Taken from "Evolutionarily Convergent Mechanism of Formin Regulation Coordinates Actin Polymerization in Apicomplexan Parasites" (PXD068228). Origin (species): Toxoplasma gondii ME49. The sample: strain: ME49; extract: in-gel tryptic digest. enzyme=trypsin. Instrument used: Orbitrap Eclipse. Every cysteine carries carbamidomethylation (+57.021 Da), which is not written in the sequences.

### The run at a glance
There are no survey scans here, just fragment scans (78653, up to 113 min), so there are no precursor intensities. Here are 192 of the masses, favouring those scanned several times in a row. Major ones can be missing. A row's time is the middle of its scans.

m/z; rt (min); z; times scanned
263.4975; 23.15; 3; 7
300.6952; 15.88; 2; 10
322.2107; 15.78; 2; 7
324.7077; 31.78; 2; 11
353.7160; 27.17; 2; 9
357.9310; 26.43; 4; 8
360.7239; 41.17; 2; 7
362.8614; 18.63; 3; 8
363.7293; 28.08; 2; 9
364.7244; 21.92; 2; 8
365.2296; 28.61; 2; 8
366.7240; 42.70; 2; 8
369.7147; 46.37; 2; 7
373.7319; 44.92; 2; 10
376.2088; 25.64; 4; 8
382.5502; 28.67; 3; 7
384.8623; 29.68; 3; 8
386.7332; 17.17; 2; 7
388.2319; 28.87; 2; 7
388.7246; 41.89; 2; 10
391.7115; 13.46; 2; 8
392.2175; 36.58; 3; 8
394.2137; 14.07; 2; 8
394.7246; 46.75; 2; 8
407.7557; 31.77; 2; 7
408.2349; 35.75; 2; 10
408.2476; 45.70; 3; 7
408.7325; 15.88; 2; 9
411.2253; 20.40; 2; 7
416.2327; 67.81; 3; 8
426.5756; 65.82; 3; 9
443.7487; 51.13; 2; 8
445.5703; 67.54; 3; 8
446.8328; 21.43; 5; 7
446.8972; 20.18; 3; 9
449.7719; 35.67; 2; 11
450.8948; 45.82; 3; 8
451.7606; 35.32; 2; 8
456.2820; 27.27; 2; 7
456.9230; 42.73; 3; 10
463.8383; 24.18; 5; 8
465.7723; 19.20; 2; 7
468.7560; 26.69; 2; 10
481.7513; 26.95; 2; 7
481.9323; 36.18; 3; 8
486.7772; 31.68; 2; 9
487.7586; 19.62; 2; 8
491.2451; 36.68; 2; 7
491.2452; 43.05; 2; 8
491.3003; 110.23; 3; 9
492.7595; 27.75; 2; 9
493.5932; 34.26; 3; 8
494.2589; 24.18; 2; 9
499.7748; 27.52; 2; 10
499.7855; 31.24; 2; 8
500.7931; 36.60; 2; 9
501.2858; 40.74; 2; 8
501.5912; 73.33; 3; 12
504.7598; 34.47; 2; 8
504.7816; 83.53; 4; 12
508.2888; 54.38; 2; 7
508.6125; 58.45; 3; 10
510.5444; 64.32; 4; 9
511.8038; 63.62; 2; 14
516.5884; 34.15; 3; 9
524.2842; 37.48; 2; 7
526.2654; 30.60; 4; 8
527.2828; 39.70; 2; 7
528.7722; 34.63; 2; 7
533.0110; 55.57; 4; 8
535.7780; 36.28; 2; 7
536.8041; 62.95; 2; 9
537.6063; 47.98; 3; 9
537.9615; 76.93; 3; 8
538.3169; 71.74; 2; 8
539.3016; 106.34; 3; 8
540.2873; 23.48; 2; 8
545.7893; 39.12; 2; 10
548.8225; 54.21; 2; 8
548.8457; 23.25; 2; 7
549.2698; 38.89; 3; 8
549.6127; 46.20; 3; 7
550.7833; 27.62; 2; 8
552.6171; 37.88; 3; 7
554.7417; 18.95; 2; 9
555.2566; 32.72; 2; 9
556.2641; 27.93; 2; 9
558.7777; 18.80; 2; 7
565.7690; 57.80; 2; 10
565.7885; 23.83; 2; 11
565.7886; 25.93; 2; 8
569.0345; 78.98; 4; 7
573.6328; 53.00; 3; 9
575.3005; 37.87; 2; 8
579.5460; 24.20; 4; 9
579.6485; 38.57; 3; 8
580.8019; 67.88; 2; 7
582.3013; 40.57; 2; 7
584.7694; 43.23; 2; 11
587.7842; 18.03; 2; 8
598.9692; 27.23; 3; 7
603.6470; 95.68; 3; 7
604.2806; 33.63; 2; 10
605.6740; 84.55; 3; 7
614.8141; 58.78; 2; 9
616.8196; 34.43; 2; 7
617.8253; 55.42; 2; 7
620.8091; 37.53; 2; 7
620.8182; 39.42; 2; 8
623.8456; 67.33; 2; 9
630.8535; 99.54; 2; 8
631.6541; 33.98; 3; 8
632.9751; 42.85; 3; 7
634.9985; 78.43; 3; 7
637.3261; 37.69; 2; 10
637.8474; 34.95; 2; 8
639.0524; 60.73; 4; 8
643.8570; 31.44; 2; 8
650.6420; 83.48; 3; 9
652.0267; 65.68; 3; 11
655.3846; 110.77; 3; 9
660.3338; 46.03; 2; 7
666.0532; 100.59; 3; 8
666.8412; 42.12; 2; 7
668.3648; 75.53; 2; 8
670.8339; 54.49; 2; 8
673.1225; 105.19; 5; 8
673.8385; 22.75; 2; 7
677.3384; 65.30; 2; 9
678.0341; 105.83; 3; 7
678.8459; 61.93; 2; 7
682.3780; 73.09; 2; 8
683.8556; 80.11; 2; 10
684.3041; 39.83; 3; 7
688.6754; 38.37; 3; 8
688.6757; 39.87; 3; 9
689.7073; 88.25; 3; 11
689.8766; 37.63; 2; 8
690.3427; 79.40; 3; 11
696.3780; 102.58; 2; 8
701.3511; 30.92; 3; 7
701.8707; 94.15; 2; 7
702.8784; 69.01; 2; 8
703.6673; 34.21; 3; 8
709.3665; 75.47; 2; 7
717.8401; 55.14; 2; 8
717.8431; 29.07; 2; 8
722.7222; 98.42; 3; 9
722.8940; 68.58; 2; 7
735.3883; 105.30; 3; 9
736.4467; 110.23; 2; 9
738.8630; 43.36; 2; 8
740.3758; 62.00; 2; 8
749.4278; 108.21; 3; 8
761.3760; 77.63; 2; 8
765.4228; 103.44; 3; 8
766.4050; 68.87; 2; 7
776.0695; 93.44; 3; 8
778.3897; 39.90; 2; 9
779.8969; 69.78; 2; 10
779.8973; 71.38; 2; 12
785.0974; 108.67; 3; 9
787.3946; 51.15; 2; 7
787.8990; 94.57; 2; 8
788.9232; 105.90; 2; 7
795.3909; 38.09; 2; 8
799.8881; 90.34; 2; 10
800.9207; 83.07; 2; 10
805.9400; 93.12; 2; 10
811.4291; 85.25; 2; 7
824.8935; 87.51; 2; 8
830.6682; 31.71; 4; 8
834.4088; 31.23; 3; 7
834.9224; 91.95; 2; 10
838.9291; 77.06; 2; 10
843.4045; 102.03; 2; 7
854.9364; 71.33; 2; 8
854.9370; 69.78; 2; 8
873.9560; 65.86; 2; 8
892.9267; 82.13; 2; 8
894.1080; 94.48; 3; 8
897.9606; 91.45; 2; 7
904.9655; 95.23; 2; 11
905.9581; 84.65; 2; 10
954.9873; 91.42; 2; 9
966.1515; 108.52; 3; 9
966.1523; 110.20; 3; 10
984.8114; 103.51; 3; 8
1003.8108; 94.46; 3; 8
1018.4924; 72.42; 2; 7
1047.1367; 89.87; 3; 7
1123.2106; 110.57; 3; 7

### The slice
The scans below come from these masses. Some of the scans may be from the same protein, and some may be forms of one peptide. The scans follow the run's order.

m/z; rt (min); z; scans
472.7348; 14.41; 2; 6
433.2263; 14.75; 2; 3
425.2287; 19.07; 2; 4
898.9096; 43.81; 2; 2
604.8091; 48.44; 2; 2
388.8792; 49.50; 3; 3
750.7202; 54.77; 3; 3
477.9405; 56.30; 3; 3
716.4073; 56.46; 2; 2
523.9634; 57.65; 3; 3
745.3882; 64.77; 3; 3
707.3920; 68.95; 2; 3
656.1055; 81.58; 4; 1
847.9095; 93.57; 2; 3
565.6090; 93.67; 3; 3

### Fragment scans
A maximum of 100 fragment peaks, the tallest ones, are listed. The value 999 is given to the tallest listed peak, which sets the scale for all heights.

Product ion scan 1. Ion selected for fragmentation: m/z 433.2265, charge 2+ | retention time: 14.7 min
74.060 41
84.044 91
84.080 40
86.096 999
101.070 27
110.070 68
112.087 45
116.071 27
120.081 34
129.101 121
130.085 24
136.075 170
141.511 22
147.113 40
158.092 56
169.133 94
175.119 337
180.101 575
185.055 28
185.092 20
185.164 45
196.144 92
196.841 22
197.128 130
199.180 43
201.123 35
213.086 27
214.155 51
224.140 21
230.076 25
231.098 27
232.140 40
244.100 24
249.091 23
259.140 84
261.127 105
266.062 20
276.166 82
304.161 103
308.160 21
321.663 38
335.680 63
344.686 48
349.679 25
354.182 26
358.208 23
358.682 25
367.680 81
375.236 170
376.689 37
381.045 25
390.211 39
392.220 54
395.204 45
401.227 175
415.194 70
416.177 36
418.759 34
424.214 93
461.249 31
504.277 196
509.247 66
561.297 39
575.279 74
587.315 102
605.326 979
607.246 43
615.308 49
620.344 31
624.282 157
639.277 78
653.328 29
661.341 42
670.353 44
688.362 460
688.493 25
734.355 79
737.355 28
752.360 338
Peptide call: IM[+15.9949]TEVTR
Confidence: 99%
Peak assignments: 86.096 L/I immonium, 605.326 y_5, 688.362 y_6-CH4SO, 752.360 y_6, 175.119 y_1, 504.277 y_4, 401.227 precursor-CH4SO 2+, 375.236 y_3, 197.128 b_2-CH4SO, 261.127 b_2, 587.315 y_5-H2O, 84.044 E-H2O immonium, 259.140 y_2-NH3, 276.166 y_2, 367.680 y_6-H2O 2+, 734.355 y_6-H2O, 158.092 y_1-NH3, 112.087 R-NH3 immonium, 74.060 T immonium, 201.123 internal-VT, 213.086 internal-TE-H2O, 231.098 internal-TE, 249.091 internal-M[+15.9949]T, 358.208 y_3-NH3

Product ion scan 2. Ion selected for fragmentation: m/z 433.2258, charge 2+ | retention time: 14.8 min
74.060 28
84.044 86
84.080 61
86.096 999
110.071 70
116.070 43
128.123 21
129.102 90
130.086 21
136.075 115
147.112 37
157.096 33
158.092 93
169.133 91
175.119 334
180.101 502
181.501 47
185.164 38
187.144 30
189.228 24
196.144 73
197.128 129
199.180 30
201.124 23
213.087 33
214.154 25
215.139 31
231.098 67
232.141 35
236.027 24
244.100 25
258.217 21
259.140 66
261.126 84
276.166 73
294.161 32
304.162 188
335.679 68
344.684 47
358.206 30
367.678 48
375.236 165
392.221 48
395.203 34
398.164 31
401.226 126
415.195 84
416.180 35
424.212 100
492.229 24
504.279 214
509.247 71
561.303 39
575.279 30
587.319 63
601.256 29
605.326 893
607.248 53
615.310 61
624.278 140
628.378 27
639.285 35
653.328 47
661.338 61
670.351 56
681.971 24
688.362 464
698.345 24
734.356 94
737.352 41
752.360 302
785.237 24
The same precursor as scan 1 and at about the same time. The peaks in common include scan 1's b_2, y_1, y_2, y_3, y_4, y_5 and y_6.
Peptide call: IM[+15.9949]TEVTR
Confidence: 99%
Peak assignments: 86.096 L/I immonium, 605.326 y_5, 688.362 y_6-CH4SO, 175.119 y_1, 752.360 y_6, 504.279 y_4, 375.236 y_3, 197.128 b_2-CH4SO, 401.226 precursor-CH4SO 2+, 734.356 y_6-H2O, 158.092 y_1-NH3, 84.044 E-H2O immonium, 261.126 b_2, 276.166 y_2, 231.098 internal-TE, 259.140 y_2-NH3, 587.319 y_5-H2O, 367.678 y_6-H2O 2+, 213.087 internal-TE-H2O, 294.161 y_5-H2O 2+, 358.206 y_3-NH3, 74.060 T immonium, 201.124 internal-VT

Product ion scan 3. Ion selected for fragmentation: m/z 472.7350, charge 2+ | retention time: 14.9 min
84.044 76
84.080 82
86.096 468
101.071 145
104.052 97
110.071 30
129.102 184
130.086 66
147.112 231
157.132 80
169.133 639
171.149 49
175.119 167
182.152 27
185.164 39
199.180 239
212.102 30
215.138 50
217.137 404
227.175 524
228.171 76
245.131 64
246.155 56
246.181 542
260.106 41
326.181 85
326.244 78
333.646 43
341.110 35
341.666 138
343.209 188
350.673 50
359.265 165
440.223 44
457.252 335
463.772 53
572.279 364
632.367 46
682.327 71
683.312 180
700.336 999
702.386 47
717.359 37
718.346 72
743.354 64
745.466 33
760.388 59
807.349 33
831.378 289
Peptide call: LMQDNPAR
Confidence: 99%
Peak assignments: 700.336 y_6, 86.096 L/I immonium, 217.137 a_2, 572.279 y_5, 457.252 y_4, 831.378 y_7, 343.209 y_3, 683.312 y_6-NH3, 175.119 y_1, 101.071 Q immonium, 341.666 y_6-H2O 2+, 104.052 M immonium, 326.181 y_3-NH3, 84.044 Q-NH3 immonium, 682.327 y_6-H2O, 245.131 b_2, 246.155 y_2, 350.673 y_6 2+, 440.223 y_4-NH3, 260.106 internal-MQ, 212.102 internal-NP

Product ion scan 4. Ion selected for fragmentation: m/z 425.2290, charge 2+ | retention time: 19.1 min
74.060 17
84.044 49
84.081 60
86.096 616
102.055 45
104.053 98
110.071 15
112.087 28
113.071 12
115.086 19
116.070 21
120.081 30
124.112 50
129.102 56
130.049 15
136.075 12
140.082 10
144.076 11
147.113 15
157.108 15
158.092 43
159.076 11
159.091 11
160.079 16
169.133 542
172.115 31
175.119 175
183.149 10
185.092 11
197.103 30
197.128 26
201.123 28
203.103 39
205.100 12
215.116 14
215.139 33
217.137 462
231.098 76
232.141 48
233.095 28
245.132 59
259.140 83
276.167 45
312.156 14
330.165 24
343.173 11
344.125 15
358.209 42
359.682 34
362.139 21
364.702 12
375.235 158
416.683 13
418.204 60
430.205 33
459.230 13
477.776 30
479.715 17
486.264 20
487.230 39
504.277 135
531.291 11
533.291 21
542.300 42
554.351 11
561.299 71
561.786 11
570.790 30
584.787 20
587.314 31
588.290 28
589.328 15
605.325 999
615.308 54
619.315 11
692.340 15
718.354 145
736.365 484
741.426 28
Relative to scan 2, this peptide measures about 15.99 Da lighter. Recurring here: that scan's y_1, y_2, y_3, y_4 and y_5. Moved by the same mass: scan 2's b_2 to 245.132, y_6 to 736.365.
Peptide call: IMTEVTR
Confidence: 99%
Peak assignments: 605.325 y_5, 86.096 L/I immonium, 736.365 y_6, 217.137 a_2, 175.119 y_1, 375.235 y_3, 718.354 y_6-H2O, 504.277 y_4, 104.053 M immonium, 259.140 y_2-NH3, 231.098 internal-TE, 245.132 b_2, 84.044 E-H2O immonium, 102.055 E immonium, 276.167 y_2, 158.092 y_1-NH3, 358.209 y_3-NH3, 203.103 internal-TE-CO, 359.682 y_6-H2O 2+, 587.314 y_5-H2O, 201.123 internal-VT, 112.087 R-NH3 immonium, 233.095 internal-MT, 330.165 internal-TEV, 362.139 internal-MTE, 486.264 y_4-H2O, 74.060 T immonium, 157.108 y_1-H2O, 344.125 internal-MTE-H2O, 312.156 internal-TEV-H2O, 205.100 internal-MT-CO

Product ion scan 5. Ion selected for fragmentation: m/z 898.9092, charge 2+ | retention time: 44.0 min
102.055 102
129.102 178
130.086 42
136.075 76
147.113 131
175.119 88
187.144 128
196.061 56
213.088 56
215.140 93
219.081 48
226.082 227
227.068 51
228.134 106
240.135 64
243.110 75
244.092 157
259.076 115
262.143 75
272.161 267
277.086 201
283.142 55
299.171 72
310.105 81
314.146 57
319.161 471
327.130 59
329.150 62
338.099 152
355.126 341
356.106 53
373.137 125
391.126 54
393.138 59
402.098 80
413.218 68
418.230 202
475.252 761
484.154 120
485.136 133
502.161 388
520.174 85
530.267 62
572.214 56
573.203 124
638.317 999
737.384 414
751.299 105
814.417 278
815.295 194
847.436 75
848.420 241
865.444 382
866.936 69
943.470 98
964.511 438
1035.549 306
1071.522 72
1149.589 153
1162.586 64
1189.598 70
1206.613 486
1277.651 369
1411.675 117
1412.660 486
Peptide call: ENEM[+15.9949]AGNAVQVYGVGDK
Confidence: 99%
Peak assignments: 638.317 y_6, 475.252 y_5, 1206.613 y_12, 319.161 y_3, 964.511 y_9, 737.384 y_7, 502.161 b_4-H2O, 865.444 y_8, 1277.651 y_13, 355.126 b_3-H2O, 1035.549 y_10, 848.420 y_8-NH3, 226.082 b_2-H2O, 418.230 y_4, 277.086 internal-EM[+15.9949], 815.295 b_8-H2O, 129.102 y_1-H2O, 244.092 b_2, 1149.589 y_11, 147.113 y_1, 373.137 b_3, 573.203 b_5-H2O, 259.076 internal-EM[+15.9949]-H2O, 228.134 internal-VQ, 102.055 a_1, 520.174 b_4, 136.075 Y immonium, 847.436 y_8-H2O, 262.143 y_2, 243.110 internal-AGN, 299.171 internal-AVQ, 413.218 internal-NAVQ, 314.146 internal-AGNA, 391.126 internal-NEM[+15.9949], 356.106 b_3-NH3, 227.068 b_2-NH3, 219.081 internal-M[+15.9949]A, 130.086 y_1-NH3

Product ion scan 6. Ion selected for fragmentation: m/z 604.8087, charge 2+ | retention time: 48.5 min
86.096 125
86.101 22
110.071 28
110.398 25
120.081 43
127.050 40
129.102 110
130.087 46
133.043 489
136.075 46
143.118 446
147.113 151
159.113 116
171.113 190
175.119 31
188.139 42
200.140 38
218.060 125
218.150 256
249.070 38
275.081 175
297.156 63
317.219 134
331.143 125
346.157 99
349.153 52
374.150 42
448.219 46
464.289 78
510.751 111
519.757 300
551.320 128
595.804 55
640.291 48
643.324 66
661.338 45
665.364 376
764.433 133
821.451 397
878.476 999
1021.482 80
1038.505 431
Peptide call: GLCGGVNSFVAK
Confidence: 99%
Peak assignments: 878.476 y_9, 133.043 C(cam) immonium, 143.118 a_2, 1038.505 y_10, 821.451 y_8, 665.364 y_6, 519.757 y_10 2+, 218.150 y_2, 171.113 b_2, 275.081 internal-CGG, 147.113 y_1, 317.219 y_3, 764.433 y_7, 551.320 y_5, 331.143 b_3, 86.096 L/I immonium, 218.060 internal-CG, 510.751 y_10-H2O 2+, 129.102 y_1-H2O, 1021.482 y_10-NH3, 464.289 y_4, 595.804 precursor-H2O 2+, 349.153 internal-NSF, 640.291 b_7-H2O, 130.087 y_1-NH3, 448.219 internal-VNSF, 120.081 F immonium, 374.150 internal-CGGV, 200.140 y_2-H2O

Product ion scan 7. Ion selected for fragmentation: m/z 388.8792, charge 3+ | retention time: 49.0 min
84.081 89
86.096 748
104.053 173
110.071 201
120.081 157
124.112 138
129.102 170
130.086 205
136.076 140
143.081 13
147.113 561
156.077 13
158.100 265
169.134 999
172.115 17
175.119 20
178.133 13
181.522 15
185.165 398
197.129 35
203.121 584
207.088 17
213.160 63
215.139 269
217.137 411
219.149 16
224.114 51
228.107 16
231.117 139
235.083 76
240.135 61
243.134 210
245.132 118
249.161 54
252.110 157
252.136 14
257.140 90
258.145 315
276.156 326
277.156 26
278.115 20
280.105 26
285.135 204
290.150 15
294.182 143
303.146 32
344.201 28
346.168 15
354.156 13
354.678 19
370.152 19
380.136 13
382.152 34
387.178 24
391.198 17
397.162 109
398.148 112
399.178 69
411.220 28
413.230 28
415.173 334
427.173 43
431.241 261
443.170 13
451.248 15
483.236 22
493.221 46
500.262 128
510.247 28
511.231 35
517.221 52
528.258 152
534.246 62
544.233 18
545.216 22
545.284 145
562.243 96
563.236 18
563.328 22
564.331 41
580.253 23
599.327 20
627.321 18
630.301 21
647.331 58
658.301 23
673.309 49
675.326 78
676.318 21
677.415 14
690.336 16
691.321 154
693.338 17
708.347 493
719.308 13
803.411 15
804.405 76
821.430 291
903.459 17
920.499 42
Peptide call: LMVIYNHFK
Confidence: 99%
Peak assignments: 86.096 L/I immonium, 203.121 internal-MV-CO, 147.113 y_1, 708.347 y_5, 217.137 a_2, 185.165 internal-VI-CO, 415.173 internal-YNH, 821.430 y_6, 431.241 y_3, 130.086 y_1-NH3, 285.135 internal-HF, 110.071 H immonium, 104.053 M immonium, 129.102 y_1-H2O, 252.110 internal-NH, 120.081 F immonium, 691.321 y_5-NH3, 528.258 y_4-NH3, 545.284 y_4, 294.182 y_2, 136.076 Y immonium, 231.117 internal-MV, 245.132 b_2, 562.243 internal-YNHF, 257.140 internal-HF-CO, 84.081 K-NH3 immonium, 804.405 y_6-NH3, 399.178 internal-NHF, 213.160 internal-VI, 224.114 internal-NH-CO, 920.499 y_7, 413.230 y_3-H2O, 344.201 b_3, 411.220 y_6 2+, 277.156 y_2-NH3, 278.115 internal-YN, 354.678 y_5 2+, 391.198 internal-IYN, 346.168 y_5-NH3 2+

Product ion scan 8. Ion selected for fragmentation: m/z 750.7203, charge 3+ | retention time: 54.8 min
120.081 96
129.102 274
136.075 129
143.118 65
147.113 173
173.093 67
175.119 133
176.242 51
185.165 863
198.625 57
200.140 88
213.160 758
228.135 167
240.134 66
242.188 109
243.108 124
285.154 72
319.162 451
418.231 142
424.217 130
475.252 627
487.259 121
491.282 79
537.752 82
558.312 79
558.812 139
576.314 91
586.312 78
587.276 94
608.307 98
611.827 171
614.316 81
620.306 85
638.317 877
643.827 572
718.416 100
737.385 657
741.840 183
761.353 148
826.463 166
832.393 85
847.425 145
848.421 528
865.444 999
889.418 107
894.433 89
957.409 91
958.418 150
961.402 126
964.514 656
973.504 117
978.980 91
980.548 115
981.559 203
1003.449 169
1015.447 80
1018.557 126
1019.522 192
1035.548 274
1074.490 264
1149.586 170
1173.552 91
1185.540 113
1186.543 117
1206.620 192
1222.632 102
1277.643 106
Compared with scan 5, this peptide measures about 453.34 Da heavier. The peaks in common include that scan's y_6, y_7, y_8, y_9, y_10, y_11, y_12 and y_13. Shifted by that mass: scan 5's b_3 to 826.463 (b_7 here), b_4 to 973.504 (b_8 here).
Peptide call: IVIKENEM[+15.9949]AGNAVQVYGVGDK
Confidence: 99%
Peak assignments: 865.444 y_8, 638.317 y_6, 185.165 a_2, 213.160 b_2, 737.385 y_7, 964.514 y_9, 475.252 y_5, 643.827 b_12 2+, 848.421 y_8-NH3, 319.162 y_3, 1035.548 y_10, 129.102 y_1-H2O, 1206.620 y_12, 147.113 y_1, 1149.586 y_11, 228.135 internal-VQ, 826.463 b_7, 847.425 y_8-H2O, 418.231 y_4, 424.217 y_8-H2O 2+, 136.075 Y immonium, 243.108 internal-AGN, 487.259 b_8 2+, 973.504 b_8, 980.548 b_9-CH4SO, 242.188 internal-IK, 1277.643 y_13, 608.307 b_11 2+, 200.140 internal-VQ-CO, 620.306 y_6-H2O, 285.154 internal-NAV

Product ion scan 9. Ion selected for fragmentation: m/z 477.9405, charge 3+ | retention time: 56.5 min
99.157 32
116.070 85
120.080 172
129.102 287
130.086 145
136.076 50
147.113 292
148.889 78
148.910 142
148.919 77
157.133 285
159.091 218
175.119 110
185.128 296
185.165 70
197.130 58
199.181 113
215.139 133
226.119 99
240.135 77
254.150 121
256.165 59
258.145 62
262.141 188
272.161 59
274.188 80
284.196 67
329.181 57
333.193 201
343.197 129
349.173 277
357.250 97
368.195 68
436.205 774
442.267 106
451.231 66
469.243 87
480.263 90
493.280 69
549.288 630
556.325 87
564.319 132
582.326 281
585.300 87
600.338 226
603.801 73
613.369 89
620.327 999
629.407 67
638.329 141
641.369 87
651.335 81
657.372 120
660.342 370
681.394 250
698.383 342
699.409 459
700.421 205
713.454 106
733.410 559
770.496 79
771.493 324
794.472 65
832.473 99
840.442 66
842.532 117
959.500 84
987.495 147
Peptide call: EKGTLAVLALSSDK
Confidence: 98%
Peak assignments: 620.327 y_6, 436.205 y_4, 549.288 y_5, 733.410 y_7, 699.409 b_7, 185.128 internal-LA, 147.113 y_1, 129.102 y_1-H2O, 157.133 internal-LA-CO, 582.326 b_6-H2O, 349.173 y_3, 681.394 b_7-H2O, 600.338 b_6, 262.141 y_2, 130.086 y_1-NH3, 215.139 internal-TL, 343.197 internal-GTLA, 254.150 internal-GTL-H2O, 442.267 b_9 2+, 832.473 y_8, 240.135 b_2-H2O, 284.196 internal-LAV, 794.472 b_8-H2O, 258.145 b_2, 272.161 internal-GTL, 197.130 internal-TL-H2O

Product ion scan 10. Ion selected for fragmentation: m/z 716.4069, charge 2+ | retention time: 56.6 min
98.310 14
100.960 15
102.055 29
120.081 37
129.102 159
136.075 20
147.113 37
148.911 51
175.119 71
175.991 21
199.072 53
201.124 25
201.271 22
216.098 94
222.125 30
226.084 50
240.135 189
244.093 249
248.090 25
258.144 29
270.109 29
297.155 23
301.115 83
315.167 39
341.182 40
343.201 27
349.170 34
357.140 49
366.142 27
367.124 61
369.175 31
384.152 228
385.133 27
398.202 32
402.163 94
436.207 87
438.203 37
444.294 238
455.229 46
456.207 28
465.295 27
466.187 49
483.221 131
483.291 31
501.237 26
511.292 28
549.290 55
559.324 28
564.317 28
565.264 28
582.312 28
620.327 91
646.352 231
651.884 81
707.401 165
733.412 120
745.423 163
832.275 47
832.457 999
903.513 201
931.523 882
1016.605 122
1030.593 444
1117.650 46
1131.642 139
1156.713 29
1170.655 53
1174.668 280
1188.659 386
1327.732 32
Same neutral mass as scan 9, in a different charge state and at about the same time. Recurring here: scan 9's b_2, y_1, y_3, y_4, y_5, y_6 and y_7.
Peptide call: EKGTLAVLALSSDK
Confidence: 99%
Peak assignments: 1174.668 y_12, 903.513 y_9, 240.135 b_2-H2O, 707.401 precursor-H2O 2+, 129.102 y_1-H2O, 1016.605 y_10, 733.412 y_7, 620.327 y_6, 436.207 y_4, 651.884 y_13 2+, 549.290 y_5, 1170.655 b_12, 1117.650 y_11, 315.167 b_3, 147.113 y_1, 349.170 y_3, 398.202 b_4-H2O, 258.144 b_2, 102.055 a_1, 559.324 y_11 2+, 511.292 b_5-H2O, 343.201 internal-GTLA, 297.155 b_3-H2O

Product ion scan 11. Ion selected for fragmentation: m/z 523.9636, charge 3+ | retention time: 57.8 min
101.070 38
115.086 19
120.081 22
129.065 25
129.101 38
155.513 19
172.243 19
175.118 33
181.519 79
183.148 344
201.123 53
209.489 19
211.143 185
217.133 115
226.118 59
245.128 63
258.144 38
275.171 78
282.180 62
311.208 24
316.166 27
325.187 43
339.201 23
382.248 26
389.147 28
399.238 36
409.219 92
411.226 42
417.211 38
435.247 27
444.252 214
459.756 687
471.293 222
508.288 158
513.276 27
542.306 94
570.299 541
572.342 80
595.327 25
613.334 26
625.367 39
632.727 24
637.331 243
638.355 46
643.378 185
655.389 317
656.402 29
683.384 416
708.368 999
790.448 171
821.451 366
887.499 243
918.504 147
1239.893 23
Peptide call: RLENGLPFATPVQK
Confidence: 99%
Peak assignments: 570.299 b_5, 683.384 b_6, 655.389 a_6, 887.499 y_8, 471.293 y_4, 444.252 y_8 2+, 643.378 y_6, 790.448 y_7, 542.306 a_5, 572.342 y_5, 275.171 y_2, 325.187 internal-PVQ, 625.367 y_6-H2O, 258.144 y_2-NH3, 129.101 y_1-H2O, 417.211 internal-PFAT, 101.070 Q immonium, 399.238 b_3, 316.166 internal-PFA, 435.247 y_8-H2O 2+, 513.276 b_4, 613.334 internal-PFATPV, 120.081 F immonium
Another precursor seems to contribute: GAPLAEVSFR, charge 2, m/z 523.78; its peaks: 129.065 b_2, 175.118 y_1, 226.118 b_3, 339.201 b_4, 409.219 y_3, 508.288 y_4, 637.331 y_5, 638.355 b_7, 708.368 y_6, 821.451 y_7, 918.504 y_8

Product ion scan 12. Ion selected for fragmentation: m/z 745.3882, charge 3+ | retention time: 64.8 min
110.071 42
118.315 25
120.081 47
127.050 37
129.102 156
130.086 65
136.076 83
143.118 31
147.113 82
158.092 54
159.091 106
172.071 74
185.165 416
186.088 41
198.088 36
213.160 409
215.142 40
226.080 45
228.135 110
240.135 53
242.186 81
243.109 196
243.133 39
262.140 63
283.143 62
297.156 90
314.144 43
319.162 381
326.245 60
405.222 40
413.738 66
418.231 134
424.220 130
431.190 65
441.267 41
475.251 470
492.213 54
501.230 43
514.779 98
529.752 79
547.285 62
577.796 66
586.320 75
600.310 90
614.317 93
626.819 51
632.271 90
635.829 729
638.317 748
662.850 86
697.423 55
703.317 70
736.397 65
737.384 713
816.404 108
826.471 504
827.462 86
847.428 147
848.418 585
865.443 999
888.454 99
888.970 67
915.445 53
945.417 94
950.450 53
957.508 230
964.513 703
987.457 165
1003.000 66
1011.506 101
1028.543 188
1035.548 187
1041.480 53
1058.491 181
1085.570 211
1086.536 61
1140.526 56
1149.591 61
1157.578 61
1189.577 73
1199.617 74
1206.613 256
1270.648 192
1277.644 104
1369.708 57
Relative to scan 8, the neutral mass is about 16.00 Da lighter. Recurring here: that scan's y_6, y_7, y_8, y_9, y_10, y_11, y_12 and y_13. Moved by the same mass, divided by the ion's charge: that scan's b_8 to 957.508, b_11 2+ to 600.310, b_12 2+ to 635.829.
Peptide call: IVIKENEMAGNAVQVYGVGDK
Confidence: 99%
Peak assignments: 865.443 y_8, 638.317 y_6, 635.829 b_12 2+, 737.384 y_7, 964.513 y_9, 848.418 y_8-NH3, 826.471 b_7, 475.251 y_5, 185.165 a_2, 213.160 b_2, 319.162 y_3, 1206.613 y_12, 957.508 b_8, 1085.570 b_10, 243.109 internal-AGN, 1270.648 b_12, 1028.543 b_9, 1035.548 y_10, 129.102 y_1-H2O, 847.428 y_8-H2O, 418.231 y_4, 424.220 y_8-H2O 2+, 228.135 internal-VQ, 1277.644 y_13, 1011.506 y_19 2+, 514.779 b_9 2+, 600.310 b_11 2+, 136.076 Y immonium, 147.113 y_1, 242.186 internal-IK, 172.071 internal-GN, 1199.617 b_11, 1189.577 y_12-NH3, 413.738 b_7 2+, 1003.000 y_19-NH3 2+, 130.086 y_1-NH3, 262.140 y_2, 1149.591 y_11, 326.245 b_3, 1369.708 b_13, 697.423 b_6, 158.092 internal-NA-CO, 626.819 b_12-H2O 2+, 314.144 internal-AGNA, 501.230 internal-KENE, 186.088 internal-NA, 405.222 b_7-NH3 2+

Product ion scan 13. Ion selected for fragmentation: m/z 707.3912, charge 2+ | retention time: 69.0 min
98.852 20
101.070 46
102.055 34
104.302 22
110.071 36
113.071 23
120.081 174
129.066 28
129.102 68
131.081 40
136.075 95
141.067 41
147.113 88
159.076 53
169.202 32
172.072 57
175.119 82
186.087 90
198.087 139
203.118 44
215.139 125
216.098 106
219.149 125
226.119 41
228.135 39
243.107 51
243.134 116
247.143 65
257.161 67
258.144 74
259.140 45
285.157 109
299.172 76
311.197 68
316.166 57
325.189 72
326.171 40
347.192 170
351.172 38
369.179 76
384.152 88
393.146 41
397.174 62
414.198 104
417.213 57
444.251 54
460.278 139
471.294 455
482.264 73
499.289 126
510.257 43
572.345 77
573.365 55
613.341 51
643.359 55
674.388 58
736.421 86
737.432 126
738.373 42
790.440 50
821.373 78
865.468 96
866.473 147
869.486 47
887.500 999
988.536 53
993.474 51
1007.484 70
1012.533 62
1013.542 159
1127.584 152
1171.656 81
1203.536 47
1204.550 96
Compared with scan 11, this peptide measures about 156.10 Da lighter. Shared peaks include scan 11's y_4, y_5, y_7, y_8 and y_8 2+. Shifted by that mass: scan 11's b_3 to 243.134 (b_2 here), b_5 to 414.198 (b_4 here).
Peptide call: LENGLPFATPVQK
Confidence: 99%
Peak assignments: 887.500 y_8, 471.294 y_4, 120.081 F immonium, 215.139 a_2, 243.134 b_2, 285.157 internal-NGL, 414.198 b_4, 147.113 y_1, 1171.656 y_11, 572.345 y_5, 258.144 y_2-NH3, 325.189 internal-PVQ, 129.102 y_1-H2O, 257.161 y_2-H2O, 397.174 b_4-NH3, 417.213 internal-PFAT, 316.166 internal-PFA, 444.251 y_8 2+, 790.440 y_7, 869.486 y_8-H2O, 101.070 Q immonium, 510.257 b_5-NH3, 102.055 E immonium

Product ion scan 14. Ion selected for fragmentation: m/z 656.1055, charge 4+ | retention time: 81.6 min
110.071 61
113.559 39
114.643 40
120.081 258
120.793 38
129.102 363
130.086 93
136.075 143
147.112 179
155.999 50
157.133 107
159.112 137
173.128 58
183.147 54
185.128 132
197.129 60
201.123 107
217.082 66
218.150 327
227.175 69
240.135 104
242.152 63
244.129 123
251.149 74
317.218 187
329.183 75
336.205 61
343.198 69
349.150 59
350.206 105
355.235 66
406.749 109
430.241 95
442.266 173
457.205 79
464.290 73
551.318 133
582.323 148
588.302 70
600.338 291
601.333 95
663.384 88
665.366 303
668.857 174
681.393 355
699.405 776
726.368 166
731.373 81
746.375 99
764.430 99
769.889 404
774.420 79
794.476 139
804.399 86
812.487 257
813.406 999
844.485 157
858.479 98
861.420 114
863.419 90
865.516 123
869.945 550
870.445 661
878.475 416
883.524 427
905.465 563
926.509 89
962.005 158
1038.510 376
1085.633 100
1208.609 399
Against scan 9, this peptide measures about 1189.59 Da heavier. The peaks in common include that scan's b_6, b_7, b_9 2+ and y_1.
Peptide call: EKGTLAVLALSSDKGLCGGVNSFVAK
Confidence: 99%
Peak assignments: 813.406 y_16 2+, 699.405 b_7, 870.445 y_17 2+ isotope, 905.465 y_18 2+, 869.945 y_17 2+, 883.524 b_9, 878.475 y_9, 769.889 y_15 2+, 1208.609 y_12, 1038.510 y_10, 129.102 y_1-H2O, 681.393 b_7-H2O, 218.150 y_2, 665.366 y_6, 600.338 b_6, 120.081 F immonium, 812.487 b_8, 317.218 y_3, 147.112 y_1, 668.857 y_13 2+, 442.266 b_9 2+, 726.368 y_14 2+, 962.005 y_19 2+, 582.323 b_6-H2O, 794.476 b_8-H2O, 159.112 y_3 2+, 551.318 y_5, 185.128 internal-LA, 244.129 internal-DK, 865.516 b_9-H2O, 861.420 y_17-NH3 2+, 406.749 b_8 2+, 157.133 internal-LA-CO, 201.123 y_2-NH3, 350.206 b_7 2+, 240.135 b_2-H2O, 764.430 y_7, 130.086 y_1-NH3, 804.399 y_16-H2O 2+, 464.290 y_4, 343.198 internal-GTLA, 355.235 internal-AVLA, 349.150 internal-NSF

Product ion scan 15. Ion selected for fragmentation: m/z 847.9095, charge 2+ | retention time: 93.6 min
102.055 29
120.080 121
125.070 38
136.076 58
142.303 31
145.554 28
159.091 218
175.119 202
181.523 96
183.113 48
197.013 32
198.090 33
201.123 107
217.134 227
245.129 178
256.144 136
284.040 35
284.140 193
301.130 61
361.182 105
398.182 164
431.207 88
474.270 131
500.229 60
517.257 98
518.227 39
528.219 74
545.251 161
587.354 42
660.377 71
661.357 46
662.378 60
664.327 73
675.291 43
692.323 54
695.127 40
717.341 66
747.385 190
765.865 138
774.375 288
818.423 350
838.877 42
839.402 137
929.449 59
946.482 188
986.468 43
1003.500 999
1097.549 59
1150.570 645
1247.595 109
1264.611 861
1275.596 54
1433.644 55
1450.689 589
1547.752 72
Peptide call: FPWNFGQACIIADR
Confidence: 99%
Peak assignments: 1003.500 y_9, 1264.611 y_11, 1150.570 y_10, 1450.689 y_12, 818.423 y_7, 774.375 y_13 2+, 217.134 a_2, 159.091 W immonium, 175.119 y_1, 284.140 internal-PW, 747.385 y_6, 946.482 y_8, 245.129 b_2, 398.182 internal-PWN, 545.251 b_4, 765.865 y_13-NH3 2+, 839.402 precursor-NH3 2+, 256.144 internal-PW-CO, 474.270 y_4, 120.080 F immonium, 1247.595 y_11-NH3, 361.182 y_3, 517.257 a_4, 431.207 b_3, 528.219 b_4-NH3, 664.327 a_5, 1547.752 y_13, 717.341 y_12-NH3 2+, 301.130 internal-WN, 929.449 y_8-NH3, 1433.644 y_12-NH3, 692.323 b_5, 986.468 y_9-NH3, 675.291 b_5-NH3, 587.354 y_5

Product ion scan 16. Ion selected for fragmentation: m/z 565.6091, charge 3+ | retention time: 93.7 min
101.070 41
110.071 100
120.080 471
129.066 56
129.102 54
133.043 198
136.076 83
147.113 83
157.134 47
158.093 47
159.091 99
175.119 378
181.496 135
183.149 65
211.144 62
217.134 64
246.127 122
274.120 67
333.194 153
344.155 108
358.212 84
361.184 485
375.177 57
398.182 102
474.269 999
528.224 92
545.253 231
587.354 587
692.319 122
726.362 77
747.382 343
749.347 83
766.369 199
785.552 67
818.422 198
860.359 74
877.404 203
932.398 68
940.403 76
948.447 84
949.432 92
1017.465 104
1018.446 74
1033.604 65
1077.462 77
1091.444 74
Same neutral mass as scan 15, at another charge and at about the same time. The peaks in common include scan 15's b_4, b_5, y_1, y_3, y_4, y_5, y_6 and y_7.
Peptide call: FPWNFGQACIIADR
Confidence: 99%
Peak assignments: 474.269 y_4, 587.354 y_5, 361.184 y_3, 120.080 F immonium, 175.119 y_1, 747.382 y_6, 545.253 b_4, 877.404 b_7, 133.043 C(cam) immonium, 818.422 y_7, 246.127 internal-CI-CO, 692.319 b_5, 344.155 y_3-NH3, 398.182 internal-PWN, 159.091 W immonium, 528.224 b_4-NH3, 948.447 b_8, 749.347 b_6, 1091.444 b_9-NH3, 274.120 internal-CI, 217.134 a_2, 158.093 y_1-NH3, 101.070 Q immonium

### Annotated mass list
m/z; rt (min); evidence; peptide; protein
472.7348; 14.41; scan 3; LMQDNPAR; ATP synthase subunit gamma, mitochondrial (A0A125YUH1)
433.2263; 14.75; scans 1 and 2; IM[+15.9949]TEVTR; ATP synthase subunit gamma, mitochondrial (A0A125YUH1)
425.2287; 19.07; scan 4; IMTEVTR; ATP synthase subunit gamma, mitochondrial (A0A125YUH1)
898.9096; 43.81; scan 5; ENEM[+15.9949]AGNAVQVYGVGDK; ATP synthase subunit gamma, mitochondrial (A0A125YUH1)
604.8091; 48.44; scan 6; GLCGGVNSFVAK; ATP synthase subunit gamma, mitochondrial (A0A125YUH1)
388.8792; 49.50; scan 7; LMVIYNHFK; ATP synthase subunit gamma, mitochondrial (A0A125YUH1)
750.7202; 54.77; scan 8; IVIKENEM[+15.9949]AGNAVQVYGVGDK; ATP synthase subunit gamma, mitochondrial (A0A125YUH1)
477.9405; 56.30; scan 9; EKGTLAVLALSSDK; ATP synthase subunit gamma, mitochondrial (A0A125YUH1)
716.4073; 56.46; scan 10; EKGTLAVLALSSDK; ATP synthase subunit gamma, mitochondrial (A0A125YUH1)
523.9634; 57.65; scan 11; RLENGLPFATPVQK; ATP synthase subunit gamma, mitochondrial (A0A125YUH1)
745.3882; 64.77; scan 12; IVIKENEMAGNAVQVYGVGDK; ATP synthase subunit gamma, mitochondrial (A0A125YUH1)
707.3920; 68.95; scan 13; LENGLPFATPVQK; ATP synthase subunit gamma, mitochondrial (A0A125YUH1)
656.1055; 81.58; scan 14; EKGTLAVLALSSDKGLCGGVNSFVAK; ATP synthase subunit gamma, mitochondrial (A0A125YUH1)
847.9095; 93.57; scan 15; FPWNFGQACIIADR; ATP synthase subunit gamma, mitochondrial (A0A125YUH1)
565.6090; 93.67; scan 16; FPWNFGQACIIADR; ATP synthase subunit gamma, mitochondrial (A0A125YUH1)

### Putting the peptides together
- Scans 1, 2, 3, 4, 5, 6, 7, 8, 9, 10, 11, 12, 13, 14, 15 and 16: 11 peptides of ATP synthase subunit gamma, mitochondrial (TGME49_231910, A0A125YUH1). These scans cover residues 77-90, 101-126, 130-150 and 166-203 of its 314 residues.